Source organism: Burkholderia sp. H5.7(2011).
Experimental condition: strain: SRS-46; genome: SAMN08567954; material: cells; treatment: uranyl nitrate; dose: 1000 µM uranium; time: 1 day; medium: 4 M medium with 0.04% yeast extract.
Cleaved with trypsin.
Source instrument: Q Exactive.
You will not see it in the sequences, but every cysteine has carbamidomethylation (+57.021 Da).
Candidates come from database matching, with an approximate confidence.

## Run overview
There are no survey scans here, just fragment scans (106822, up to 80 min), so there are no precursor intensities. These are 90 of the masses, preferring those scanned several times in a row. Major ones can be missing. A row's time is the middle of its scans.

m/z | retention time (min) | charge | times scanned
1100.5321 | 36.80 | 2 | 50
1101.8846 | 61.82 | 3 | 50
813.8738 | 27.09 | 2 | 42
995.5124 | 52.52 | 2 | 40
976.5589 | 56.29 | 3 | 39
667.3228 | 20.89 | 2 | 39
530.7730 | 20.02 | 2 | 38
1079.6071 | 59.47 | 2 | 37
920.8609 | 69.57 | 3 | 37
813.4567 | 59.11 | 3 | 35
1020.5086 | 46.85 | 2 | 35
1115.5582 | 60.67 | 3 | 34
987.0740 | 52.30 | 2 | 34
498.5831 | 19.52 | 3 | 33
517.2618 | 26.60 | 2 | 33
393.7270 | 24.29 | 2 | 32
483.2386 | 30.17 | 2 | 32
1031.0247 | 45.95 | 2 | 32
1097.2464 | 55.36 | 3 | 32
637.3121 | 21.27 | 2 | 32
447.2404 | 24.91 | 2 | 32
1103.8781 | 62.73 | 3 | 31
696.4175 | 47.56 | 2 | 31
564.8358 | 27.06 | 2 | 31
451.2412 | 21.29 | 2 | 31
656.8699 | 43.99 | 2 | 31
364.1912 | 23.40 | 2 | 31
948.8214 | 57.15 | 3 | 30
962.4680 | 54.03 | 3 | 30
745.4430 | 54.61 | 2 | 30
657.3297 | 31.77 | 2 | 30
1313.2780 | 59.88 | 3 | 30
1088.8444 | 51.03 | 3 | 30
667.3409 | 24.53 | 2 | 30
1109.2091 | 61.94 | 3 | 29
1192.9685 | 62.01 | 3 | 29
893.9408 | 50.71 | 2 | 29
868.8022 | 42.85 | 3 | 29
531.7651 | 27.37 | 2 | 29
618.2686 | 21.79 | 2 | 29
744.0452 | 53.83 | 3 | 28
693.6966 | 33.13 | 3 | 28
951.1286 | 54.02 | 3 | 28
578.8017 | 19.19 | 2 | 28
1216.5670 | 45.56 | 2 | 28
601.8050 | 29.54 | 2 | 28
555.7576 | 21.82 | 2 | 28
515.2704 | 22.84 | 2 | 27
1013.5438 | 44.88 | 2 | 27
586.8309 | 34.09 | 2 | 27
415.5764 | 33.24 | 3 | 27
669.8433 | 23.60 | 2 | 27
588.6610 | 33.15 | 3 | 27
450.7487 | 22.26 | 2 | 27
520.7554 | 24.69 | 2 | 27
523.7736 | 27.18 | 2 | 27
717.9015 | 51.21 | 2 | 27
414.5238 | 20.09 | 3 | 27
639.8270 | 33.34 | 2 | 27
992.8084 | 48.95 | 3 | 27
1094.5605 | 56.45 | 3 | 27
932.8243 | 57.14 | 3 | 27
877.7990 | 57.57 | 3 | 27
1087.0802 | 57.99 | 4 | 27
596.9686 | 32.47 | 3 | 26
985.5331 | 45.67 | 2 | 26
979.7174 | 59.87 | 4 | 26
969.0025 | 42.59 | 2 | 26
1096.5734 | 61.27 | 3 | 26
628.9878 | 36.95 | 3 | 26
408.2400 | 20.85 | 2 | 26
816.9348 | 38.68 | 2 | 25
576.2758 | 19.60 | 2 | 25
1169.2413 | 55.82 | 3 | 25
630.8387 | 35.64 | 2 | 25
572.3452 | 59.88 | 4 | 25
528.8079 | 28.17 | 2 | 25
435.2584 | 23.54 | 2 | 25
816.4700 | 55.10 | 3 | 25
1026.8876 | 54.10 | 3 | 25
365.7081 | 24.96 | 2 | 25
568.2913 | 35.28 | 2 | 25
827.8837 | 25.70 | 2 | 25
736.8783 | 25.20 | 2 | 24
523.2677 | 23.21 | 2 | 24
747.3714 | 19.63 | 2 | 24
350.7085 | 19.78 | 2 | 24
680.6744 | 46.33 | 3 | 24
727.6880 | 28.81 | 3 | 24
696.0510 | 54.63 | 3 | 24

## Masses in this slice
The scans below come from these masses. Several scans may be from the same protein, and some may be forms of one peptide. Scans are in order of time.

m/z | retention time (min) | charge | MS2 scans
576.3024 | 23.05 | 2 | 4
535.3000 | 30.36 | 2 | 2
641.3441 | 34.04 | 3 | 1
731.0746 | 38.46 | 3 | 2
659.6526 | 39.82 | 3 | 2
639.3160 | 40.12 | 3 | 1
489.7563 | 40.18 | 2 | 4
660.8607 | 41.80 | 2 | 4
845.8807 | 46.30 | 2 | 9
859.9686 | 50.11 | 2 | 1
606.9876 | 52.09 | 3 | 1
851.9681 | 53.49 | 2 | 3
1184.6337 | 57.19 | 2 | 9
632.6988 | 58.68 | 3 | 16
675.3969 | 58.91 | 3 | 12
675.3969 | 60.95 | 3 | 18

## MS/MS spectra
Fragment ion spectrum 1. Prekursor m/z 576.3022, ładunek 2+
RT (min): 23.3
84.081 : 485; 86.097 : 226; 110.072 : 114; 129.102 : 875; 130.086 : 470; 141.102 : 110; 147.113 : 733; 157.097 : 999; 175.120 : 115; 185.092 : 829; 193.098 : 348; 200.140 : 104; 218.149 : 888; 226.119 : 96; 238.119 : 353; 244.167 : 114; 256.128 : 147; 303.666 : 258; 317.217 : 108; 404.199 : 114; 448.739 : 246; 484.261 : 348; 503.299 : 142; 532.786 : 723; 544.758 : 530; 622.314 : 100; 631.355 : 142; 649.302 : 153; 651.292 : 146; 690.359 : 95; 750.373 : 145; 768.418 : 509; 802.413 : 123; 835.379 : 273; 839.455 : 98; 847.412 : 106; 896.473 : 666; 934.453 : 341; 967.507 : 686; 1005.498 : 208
What each peak is:
  147.113 y1+ +K
  218.149 y2+ +A
  317.217 y3+ +V
  503.299 y4+ +W
  631.355 y5+ +Q
  768.418 y6+ +H
  839.455 y7+ +A
  896.473 y8+ +G
  448.739 y8++
  967.507 y9+ +A
  484.261 y9++
  532.786 y10++ +P
  185.092 b2+ +SP
  256.128 b3+ +A
  649.302 b7+
  835.379 b8+ +W
  934.453 b9+ +V
  1005.498 b10+ +A
  129.102 y1-H2O+
  130.086 y1-NH3+
  200.140 y2-H2O+
  238.119 b3-H2O+
  157.097 a2+
  226.119 internal PAG
  84.081 immonium K-NH3
  110.072 immonium H
ID: SPAGAHQWVAK (confidence 99%)

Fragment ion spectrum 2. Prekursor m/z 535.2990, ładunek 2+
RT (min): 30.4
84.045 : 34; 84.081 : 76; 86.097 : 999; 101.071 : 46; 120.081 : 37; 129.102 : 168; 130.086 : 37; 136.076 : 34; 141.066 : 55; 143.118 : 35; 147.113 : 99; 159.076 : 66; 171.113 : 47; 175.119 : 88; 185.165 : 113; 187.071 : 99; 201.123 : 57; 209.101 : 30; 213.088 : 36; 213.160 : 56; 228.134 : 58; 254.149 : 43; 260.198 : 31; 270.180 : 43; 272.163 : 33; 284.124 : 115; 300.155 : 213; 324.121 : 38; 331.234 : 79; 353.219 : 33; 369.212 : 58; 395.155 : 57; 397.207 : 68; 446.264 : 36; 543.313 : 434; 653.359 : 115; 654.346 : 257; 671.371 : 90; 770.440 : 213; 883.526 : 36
What each peak is:
  147.113 y1+ +K
  260.198 y2+ +I
  331.234 y3+ +A
  446.264 y4+ +D
  543.313 y5+ +P
  272.163 y5++
  671.371 y6+ +Q
  770.440 y7+ +V
  883.526 y8+ +I
  187.071 b2+ +AD
  300.155 b3+ +I
  129.102 y1-H2O+
  130.086 y1-NH3+
  653.359 y6-H2O+
  654.346 y6-NH3+
  159.076 a2+
  185.165 internal IV-CO
  213.088 internal PD
  213.160 internal IV
  228.134 internal VQ
  284.124 internal PDA
  397.207 internal PDAI
  84.045 immonium Q-NH3
  84.081 immonium K-NH3
  86.097 immonium L/I
  101.071 immonium Q
ID: ADIVQPDAIK (confidence 99%)

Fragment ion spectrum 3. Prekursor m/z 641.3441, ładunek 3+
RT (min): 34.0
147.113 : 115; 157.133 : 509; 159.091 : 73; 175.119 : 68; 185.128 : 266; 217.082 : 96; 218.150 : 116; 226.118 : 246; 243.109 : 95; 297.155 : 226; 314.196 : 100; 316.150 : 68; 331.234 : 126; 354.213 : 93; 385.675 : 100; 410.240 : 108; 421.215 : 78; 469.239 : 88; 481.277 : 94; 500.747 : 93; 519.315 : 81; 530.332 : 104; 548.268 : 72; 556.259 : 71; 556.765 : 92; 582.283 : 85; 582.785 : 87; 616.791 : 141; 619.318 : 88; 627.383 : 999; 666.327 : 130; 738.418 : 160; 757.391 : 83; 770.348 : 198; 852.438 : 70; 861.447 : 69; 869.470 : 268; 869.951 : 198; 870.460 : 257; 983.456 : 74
What each peak is:
  147.113 y1+ +K
  218.150 y2+ +A
  331.234 y3+ +L
  530.332 y5+ +AQ
  627.383 y6+ +P
  314.196 y6++
  185.128 b2+ +LA
  410.240 b4+ +PQ
  738.418 y7-NH3+
  619.318 y11-H2O++
  157.133 a2+
  226.118 internal PQ
  243.109 internal NQ
  297.155 internal APQ
  354.213 internal PQK
  481.277 internal PAQLA
  159.091 immonium W
ID: LAPQKD(me)WEANQPAQLAK (confidence 45%); or LAPQKDWE(me)ANQPAQLAK (confidence 30%); or LAPQK(me)DWEANQPAQLAK (confidence 15%)

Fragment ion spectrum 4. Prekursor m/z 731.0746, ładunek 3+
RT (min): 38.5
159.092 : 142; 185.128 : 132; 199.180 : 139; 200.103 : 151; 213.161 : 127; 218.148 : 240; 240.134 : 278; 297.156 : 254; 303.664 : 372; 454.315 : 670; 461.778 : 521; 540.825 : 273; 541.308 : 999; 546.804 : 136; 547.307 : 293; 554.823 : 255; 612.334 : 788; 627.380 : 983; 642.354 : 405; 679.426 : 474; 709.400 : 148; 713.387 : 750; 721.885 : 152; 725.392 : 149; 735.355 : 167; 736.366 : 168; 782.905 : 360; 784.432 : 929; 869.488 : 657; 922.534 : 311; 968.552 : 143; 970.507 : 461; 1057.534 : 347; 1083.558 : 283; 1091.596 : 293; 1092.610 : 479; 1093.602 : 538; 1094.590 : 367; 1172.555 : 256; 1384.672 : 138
What each peak is:
  218.148 y2+ +AK
  627.380 y6+
  869.488 y8+ +NQ
  1083.558 y10+ +E(me)A
  1384.672 y12+ +DW
  454.315 b4+
  679.426 b6+ +PQ
  922.534 b8+ +KD
  461.778 b8++
  554.823 b9++ +W
  782.905 b13++
  1091.596 b9-NH3+
  725.392 precursor-NH3+++
  297.156 internal APQ
  159.092 immonium W
ID: IRLAPQKDWE(me)ANQPAQLAK (confidence 40%)

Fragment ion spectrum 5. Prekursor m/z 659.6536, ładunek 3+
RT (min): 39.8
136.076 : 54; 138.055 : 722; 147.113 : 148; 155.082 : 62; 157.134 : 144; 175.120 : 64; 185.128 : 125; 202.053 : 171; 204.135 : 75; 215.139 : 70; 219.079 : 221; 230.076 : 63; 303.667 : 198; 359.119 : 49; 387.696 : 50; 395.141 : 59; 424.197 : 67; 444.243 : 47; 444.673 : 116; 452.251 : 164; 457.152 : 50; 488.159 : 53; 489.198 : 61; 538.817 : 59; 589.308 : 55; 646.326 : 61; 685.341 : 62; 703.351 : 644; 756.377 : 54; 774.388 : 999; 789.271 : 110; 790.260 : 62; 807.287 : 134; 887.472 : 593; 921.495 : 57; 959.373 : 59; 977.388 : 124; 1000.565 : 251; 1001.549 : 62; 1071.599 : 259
What each peak is:
  147.113 y1+ +K
  204.135 y2+ +G
  452.251 y4+ +TF
  589.308 y5+ +H
  646.326 y6+ +G
  703.351 y7+ +G
  774.388 y8+ +A
  387.696 y8++
  887.472 y9+ +I
  444.243 y9++
  1000.565 y10+ +L
  1071.599 y11+ +A
  219.079 b2+ +AM(ox)
  807.287 b7+
  977.388 b9+ +VA
  685.341 y7-H2O+
  756.377 y8-H2O+
  155.082 b2-CH4SO+
  789.271 b7-H2O+
  790.260 b7-NH3+
  959.373 b9-H2O+
  157.134 internal AL-CO
  185.128 internal AL
  230.076 internal ND
  359.119 internal NDE
  488.159 internal NDEE
ID: AM(ox)NDEETVALIAGGHTFGK (confidence 99%)

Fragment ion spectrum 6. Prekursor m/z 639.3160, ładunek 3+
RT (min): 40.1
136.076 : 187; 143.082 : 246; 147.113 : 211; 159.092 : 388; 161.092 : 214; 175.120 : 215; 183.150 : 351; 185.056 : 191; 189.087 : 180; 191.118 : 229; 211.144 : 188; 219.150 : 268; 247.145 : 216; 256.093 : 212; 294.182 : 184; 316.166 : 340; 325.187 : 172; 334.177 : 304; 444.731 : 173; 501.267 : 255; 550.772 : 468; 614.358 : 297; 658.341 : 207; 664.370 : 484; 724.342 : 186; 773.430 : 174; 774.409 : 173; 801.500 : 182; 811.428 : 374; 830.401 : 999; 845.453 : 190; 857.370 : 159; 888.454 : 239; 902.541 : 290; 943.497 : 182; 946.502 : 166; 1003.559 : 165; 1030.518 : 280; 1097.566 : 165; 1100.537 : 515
What each peak is:
  175.120 y1+ +R
  773.430 y7+
  888.454 y8+ +N(deam)
  444.731 y8++
  1100.537 y10+ +PD
  550.772 y10++
  316.166 b3+ +FAP
  191.118 a2+
  325.187 internal PLN
  159.092 immonium W
ID: FAPLNSWPDN(deam)GNLDKAR (confidence 70%); or FAPLNSWPDNGN(deam)LDKAR (confidence 10%)

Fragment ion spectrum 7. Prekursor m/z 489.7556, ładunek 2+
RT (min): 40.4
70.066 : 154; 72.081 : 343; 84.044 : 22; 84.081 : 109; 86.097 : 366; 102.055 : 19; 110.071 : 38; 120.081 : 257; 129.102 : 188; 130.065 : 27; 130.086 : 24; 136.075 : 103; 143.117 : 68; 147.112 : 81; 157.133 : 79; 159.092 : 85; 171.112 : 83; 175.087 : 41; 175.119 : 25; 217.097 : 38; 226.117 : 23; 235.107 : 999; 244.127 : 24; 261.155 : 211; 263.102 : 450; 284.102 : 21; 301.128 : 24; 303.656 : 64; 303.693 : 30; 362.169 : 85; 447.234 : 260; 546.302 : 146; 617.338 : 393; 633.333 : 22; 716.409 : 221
What each peak is:
  147.112 y1+ +K
  261.155 y2+ +N
  447.234 y3+ +W
  546.302 y4+ +V
  617.338 y5+ +A
  716.409 y6+ +V
  263.102 b2+ +DF
  362.169 b3+ +V
  129.102 y1-H2O+
  130.086 y1-NH3+
  244.127 y2-NH3+
  235.107 a2+
  143.117 internal VA-CO
  171.112 internal VA
  301.128 internal WN
  72.081 immonium V
  84.081 immonium K-NH3
  120.081 immonium F
  159.092 immonium W
ID: DFVAVWNK (confidence 99%)

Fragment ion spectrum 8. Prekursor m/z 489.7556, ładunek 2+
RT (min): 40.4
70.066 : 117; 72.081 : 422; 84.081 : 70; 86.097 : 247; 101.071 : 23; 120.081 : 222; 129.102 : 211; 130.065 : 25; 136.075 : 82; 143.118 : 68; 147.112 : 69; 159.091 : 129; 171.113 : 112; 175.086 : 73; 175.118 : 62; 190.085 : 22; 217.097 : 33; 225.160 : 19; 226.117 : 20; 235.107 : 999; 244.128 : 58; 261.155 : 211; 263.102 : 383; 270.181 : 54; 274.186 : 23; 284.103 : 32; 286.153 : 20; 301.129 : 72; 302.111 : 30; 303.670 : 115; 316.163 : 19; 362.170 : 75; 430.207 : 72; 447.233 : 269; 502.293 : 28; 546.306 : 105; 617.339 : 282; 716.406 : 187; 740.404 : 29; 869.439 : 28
Same precursor as scan 7 and at about the same time. Recurring here: scan 7's b2+, b3+, y1+, y2+, y3+, y4+, y5+ and y6+.
What each peak is:
  147.112 y1+ +K
  261.155 y2+ +N
  447.233 y3+ +W
  546.306 y4+ +V
  617.339 y5+ +A
  716.406 y6+ +V
  263.102 b2+ +DF
  362.170 b3+ +V
  129.102 y1-H2O+
  244.128 y2-NH3+
  430.207 y3-NH3+
  235.107 a2+
  143.118 internal VA-CO
  171.113 internal VA
  270.181 internal VAV
  286.153 internal VW
  301.129 internal WN
  72.081 immonium V
  84.081 immonium K-NH3
  120.081 immonium F
  159.091 immonium W
ID: DFVAVWNK (confidence 99%)

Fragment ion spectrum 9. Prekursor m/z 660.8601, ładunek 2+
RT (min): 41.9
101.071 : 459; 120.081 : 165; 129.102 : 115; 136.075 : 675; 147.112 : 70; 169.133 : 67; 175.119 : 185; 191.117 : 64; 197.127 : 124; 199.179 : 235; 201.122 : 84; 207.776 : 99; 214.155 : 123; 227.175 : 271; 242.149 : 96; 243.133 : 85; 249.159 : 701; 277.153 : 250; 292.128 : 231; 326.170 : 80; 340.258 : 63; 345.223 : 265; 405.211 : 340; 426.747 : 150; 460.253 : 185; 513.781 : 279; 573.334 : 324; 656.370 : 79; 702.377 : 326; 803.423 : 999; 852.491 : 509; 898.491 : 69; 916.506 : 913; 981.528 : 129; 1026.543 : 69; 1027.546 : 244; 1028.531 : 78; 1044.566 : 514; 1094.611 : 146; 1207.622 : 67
What each peak is:
  175.119 y1+ +R
  345.223 y3+ +VA
  460.253 y4+ +D
  573.334 y5+ +L
  702.377 y6+ +E
  803.423 y7+ +T
  916.506 y8+ +L
  1044.566 y9+ +Q
  1207.622 y10+ +Y
  277.153 b2+ +LY
  405.211 b3+ +Q
  898.491 y8-H2O+
  1027.546 y9-NH3+
  513.781 y9-H2O++
  249.159 a2+
  214.155 internal QL-CO
  242.149 internal QL
  243.133 internal EL
  292.128 internal YQ
  101.071 immonium Q
  136.075 immonium Y
ID: LYQLTELDVAR (confidence 99%)

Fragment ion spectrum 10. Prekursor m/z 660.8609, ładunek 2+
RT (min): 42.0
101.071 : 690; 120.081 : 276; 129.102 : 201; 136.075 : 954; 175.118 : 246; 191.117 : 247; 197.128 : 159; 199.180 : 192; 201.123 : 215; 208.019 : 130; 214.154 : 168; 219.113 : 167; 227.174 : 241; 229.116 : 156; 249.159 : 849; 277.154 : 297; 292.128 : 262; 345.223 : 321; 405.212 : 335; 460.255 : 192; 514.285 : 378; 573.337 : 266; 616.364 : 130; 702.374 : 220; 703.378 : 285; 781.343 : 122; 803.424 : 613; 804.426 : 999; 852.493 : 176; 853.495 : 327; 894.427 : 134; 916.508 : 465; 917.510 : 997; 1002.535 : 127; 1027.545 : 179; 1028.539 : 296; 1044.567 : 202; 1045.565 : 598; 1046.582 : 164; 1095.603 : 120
Same precursor as scan 9 and at about the same time. The peaks in common include that scan's y1+, y3+, y4+, y5+, y6+, y7+, y8+ and y9+.
What each peak is:
  175.118 y1+ +R
  345.223 y3+ +VA
  460.255 y4+ +D
  573.337 y5+ +L
  702.374 y6+ +E
  803.424 y7+ +T
  916.508 y8+ +L
  1044.567 y9+ +Q
  277.154 b2+ +LY
  405.212 b3+ +Q
  1027.545 y9-NH3+
  249.159 a2+
  201.123 internal LD-CO
  229.116 internal LD
  292.128 internal YQ
  101.071 immonium Q
  136.075 immonium Y
ID: LYQLTELDVAR (confidence 99%)

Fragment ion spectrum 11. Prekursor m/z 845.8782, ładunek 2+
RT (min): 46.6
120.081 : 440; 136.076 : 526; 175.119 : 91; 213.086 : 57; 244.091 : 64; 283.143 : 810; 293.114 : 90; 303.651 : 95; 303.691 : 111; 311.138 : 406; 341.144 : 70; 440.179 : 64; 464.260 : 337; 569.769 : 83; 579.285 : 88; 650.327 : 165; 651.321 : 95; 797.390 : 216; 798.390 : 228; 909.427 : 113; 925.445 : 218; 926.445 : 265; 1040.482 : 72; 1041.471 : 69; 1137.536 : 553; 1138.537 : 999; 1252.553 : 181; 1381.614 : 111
What each peak is:
  175.119 y1+ +R
  464.260 y4+ +AFA
  579.285 y5+ +D
  650.327 y6+ +A
  797.390 y7+ +F
  925.445 y8+ +Q
  1040.482 y9+ +D
  1137.536 y10+ +P
  311.138 b2+ +FY
  440.179 b3+ +E
  283.143 a2+
  213.086 internal PD
  244.091 internal EN
  293.114 internal YE
  341.144 internal ENP
  120.081 immonium F
  136.076 immonium Y
ID: FYENPDQFADAFAR (confidence 99%)

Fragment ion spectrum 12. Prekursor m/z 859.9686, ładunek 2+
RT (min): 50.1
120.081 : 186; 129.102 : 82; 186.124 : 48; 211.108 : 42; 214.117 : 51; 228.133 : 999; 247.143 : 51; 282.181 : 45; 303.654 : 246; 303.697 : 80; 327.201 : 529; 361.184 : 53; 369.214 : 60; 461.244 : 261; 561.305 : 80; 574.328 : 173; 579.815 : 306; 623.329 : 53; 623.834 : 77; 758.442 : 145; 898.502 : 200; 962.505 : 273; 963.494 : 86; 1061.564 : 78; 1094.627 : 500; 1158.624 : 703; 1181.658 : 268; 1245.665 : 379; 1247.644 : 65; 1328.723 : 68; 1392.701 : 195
What each peak is:
  461.244 y4+
  574.328 y5+ +L
  758.442 y7+ +AL
  962.505 y9+ +GM(ox)
  1061.564 y10+ +V
  1158.624 y11+ +P
  579.815 y11++
  1245.665 y12+ +S
  623.329 y12++
  228.133 b2+ +LN
  327.201 b3+ +V
  561.305 b5+ +FS
  898.502 y9-CH4SO+
  1094.627 y11-CH4SO+
  1181.658 y12-CH4SO+
  1328.723 y13-CH4SO+
  211.108 b2-NH3+
  186.124 internal NV-CO
  214.117 internal NV
  247.143 internal VF
  361.184 internal NVF
  120.081 immonium F
  623.834 y12++ isotope
ID: LNVFSPVGM(ox)ALLGTQR (confidence 99%)

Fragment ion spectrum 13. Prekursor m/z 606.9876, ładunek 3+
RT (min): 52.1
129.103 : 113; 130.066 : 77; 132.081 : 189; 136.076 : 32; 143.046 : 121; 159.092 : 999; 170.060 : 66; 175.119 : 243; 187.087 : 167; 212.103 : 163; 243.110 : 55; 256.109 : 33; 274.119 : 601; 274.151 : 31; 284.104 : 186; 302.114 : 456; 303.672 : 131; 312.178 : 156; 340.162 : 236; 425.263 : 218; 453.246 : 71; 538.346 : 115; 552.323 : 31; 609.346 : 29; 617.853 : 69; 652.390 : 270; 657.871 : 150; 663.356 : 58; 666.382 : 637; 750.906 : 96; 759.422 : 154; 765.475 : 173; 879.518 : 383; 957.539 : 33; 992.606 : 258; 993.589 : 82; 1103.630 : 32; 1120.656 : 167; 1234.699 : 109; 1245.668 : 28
What each peak is:
  175.119 y1+ +R
  312.178 y2+ +H
  425.263 y3+ +L
  538.346 y4+ +I
  652.390 y5+ +N
  765.475 y6+ +L
  879.518 y7+ +N
  992.606 y8+ +L
  1120.656 y9+ +Q
  1234.699 y10+ +N
  617.853 y10++
  666.382 y11++ +P
  759.422 y12++ +W
  302.114 b2+ +DW
  1103.630 y9-NH3+
  552.323 y9-NH3++
  609.346 y10-NH3++
  657.871 y11-NH3++
  750.906 y12-NH3++
  284.104 b2-H2O+
  274.119 a2+
  212.103 internal PN
  243.110 internal NQ
  340.162 internal PNQ
  453.246 internal PNQL
  159.092 immonium W
ID: DWWPNQLNLNILHR (confidence 99%)

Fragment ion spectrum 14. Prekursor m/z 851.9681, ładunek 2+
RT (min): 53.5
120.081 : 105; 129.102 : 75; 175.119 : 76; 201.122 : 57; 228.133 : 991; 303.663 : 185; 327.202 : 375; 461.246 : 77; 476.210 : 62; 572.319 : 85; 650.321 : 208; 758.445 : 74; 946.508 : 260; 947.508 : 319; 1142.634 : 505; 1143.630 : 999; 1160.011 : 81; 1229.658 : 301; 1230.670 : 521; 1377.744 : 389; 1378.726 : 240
Against scan 12, this peptide measures about 16.00 Da lighter. The peaks in common include scan 12's b2+, b3+, y4+ and y7+. Moved by the same mass: that scan's y9+ to 946.508, y11+ to 1142.634, y12+ to 1229.658.
What each peak is:
  175.119 y1+ +R
  461.246 y4+ +GTQ
  758.445 y7+ +ALL
  946.508 y9+ +GM
  1142.634 y11+ +PV
  1229.658 y12+ +S
  228.133 b2+ +LN
  327.202 b3+ +V
  120.081 immonium F
ID: LNVFSPVGMALLGTQR (confidence 99%)

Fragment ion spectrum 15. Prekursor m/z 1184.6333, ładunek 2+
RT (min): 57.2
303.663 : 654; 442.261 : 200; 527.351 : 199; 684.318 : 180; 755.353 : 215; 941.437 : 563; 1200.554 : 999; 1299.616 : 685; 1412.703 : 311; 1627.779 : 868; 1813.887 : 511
What each peak is:
  684.318 y6+
  755.353 y7+ +A
  941.437 y8+ +W
  1200.554 y11+ +STA
  1299.616 y12+ +V
  1412.703 y13+ +L
  1627.779 y15+ +SQ
  1813.887 y17+ +SV
  442.261 b5+
ID: ILASGLSVSQLVSTAWASASTYR (confidence 90%)

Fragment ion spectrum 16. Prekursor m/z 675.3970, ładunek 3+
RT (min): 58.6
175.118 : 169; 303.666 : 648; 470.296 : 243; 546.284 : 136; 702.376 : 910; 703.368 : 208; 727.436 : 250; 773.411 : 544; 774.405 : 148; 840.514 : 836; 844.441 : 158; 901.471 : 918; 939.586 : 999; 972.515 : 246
What each peak is:
  546.284 y5+
  702.376 y7+ +GV
  773.411 y8+ +A
  844.441 y9+ +A
  901.471 y10+ +G
  972.515 y11+ +A
  727.436 b7+
  840.514 b8+ +I
  939.586 b9+ +V
  470.296 b9++
ID: KVSLADLIVLAGAAGVEQAAK (confidence 90%)

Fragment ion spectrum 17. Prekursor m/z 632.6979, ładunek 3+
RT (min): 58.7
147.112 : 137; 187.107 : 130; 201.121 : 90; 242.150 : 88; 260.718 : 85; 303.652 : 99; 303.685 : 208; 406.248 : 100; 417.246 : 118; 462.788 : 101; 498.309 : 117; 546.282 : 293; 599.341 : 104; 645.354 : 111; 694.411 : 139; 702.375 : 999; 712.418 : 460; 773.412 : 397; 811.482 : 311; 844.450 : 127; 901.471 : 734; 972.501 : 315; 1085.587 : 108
Against scan 16, this peptide measures about 128.10 Da lighter. Shared peaks include that scan's y5+, y7+, y8+, y9+, y10+ and y11+. Moved by the same mass: scan 16's b7+ to 599.341 (b6+ here), b8+ to 712.418 (b7+ here), b9+ to 811.482 (b8+ here).
What each peak is:
  147.112 y1+ +K
  417.246 y4+ +QAA
  546.282 y5+ +E
  645.354 y6+ +V
  702.375 y7+ +G
  773.412 y8+ +A
  844.450 y9+ +A
  901.471 y10+ +G
  972.501 y11+ +A
  1085.587 y12+ +L
  187.107 b2+ +VS
  599.341 b6+
  712.418 b7+ +I
  811.482 b8+ +V
  201.121 y2-NH3+
  694.411 b7-H2O+
  242.150 internal LAG
ID: VSLADLIVLAGAAGVEQAAK (confidence 99%)

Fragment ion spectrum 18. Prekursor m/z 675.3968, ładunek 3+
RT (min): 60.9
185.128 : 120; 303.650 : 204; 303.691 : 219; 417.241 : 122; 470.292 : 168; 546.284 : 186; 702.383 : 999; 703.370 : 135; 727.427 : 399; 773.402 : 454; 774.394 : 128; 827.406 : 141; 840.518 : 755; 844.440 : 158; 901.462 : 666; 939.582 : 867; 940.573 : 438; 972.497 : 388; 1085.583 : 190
Same precursor as scan 16, but 2 min later. The peaks in common include scan 16's b9+, b9++, y5+, y7+, y8+, y9+, y10+ and y11+.
What each peak is:
  417.241 y4+
  546.284 y5+ +E
  702.383 y7+ +GV
  773.402 y8+ +A
  844.440 y9+ +A
  901.462 y10+ +G
  972.497 y11+ +A
  1085.583 y12+ +L
  727.427 b7+
  840.518 b8+ +I
  939.582 b9+ +V
  470.292 b9++
  827.406 y9-NH3+
  185.128 internal LA
ID: KVSLADLIVLAGAAGVEQAAK (confidence 99%)

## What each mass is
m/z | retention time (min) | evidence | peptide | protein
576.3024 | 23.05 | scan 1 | SPAGAHQWVAK | katG
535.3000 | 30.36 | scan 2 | ADIVQPDAIK | Transcription elongation factor GreAB (A0A1B4Q1N3)
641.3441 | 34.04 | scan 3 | LAPQKD(me)WEANQPAQLAK (site uncertain) | katG
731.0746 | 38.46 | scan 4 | IRLAPQKDWE(me)ANQPAQLAK (only a guess) | katG, if the peptide is right
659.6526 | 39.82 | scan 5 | AM(ox)NDEETVALIAGGHTFGK | katG
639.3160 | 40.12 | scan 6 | FAPLNSWPDN(deam)GNLDKAR (uncertain) | katG, if the peptide is right
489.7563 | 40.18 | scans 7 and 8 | DFVAVWNK | katG
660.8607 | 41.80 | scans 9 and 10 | LYQLTELDVAR | Transcription elongation factor GreAB (A0A1B4Q1N3)
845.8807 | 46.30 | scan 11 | FYENPDQFADAFAR | katG
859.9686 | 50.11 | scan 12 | LNVFSPVGM(ox)ALLGTQR | Transcription elongation factor GreAB (A0A1B4Q1N3)
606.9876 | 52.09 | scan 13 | DWWPNQLNLNILHR | a variant or close relative of katG
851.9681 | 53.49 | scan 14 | LNVFSPVGMALLGTQR | Transcription elongation factor GreAB (A0A1B4Q1N3)
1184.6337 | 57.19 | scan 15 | ILASGLSVSQLVSTAWASASTYR | a variant or close relative of katG
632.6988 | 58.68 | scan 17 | VSLADLIVLAGAAGVEQAAK | katG
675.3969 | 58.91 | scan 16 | KVSLADLIVLAGAAGVEQAAK | a variant or close relative of katG
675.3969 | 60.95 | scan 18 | KVSLADLIVLAGAAGVEQAAK | a variant or close relative of katG

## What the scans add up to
- Scans 1, 3, 5, 7, 8, 11, 13, 15, 16, 17 and 18: 9 peptides of Catalase-peroxidase (katG, A0AA40UYB2, Burkholderia ubonensis) or of its close relatives. Scans 4 and 6 may belong here too.
- Scans 2, 9, 10, 12 and 14: 3 peptides of Transcription elongation factor GreAB (WT26_30330, A0A1B4Q1N3, Burkholderia cepacia). These scans cover residues 5-15, 37-46 and 84-99 of its 132 residues.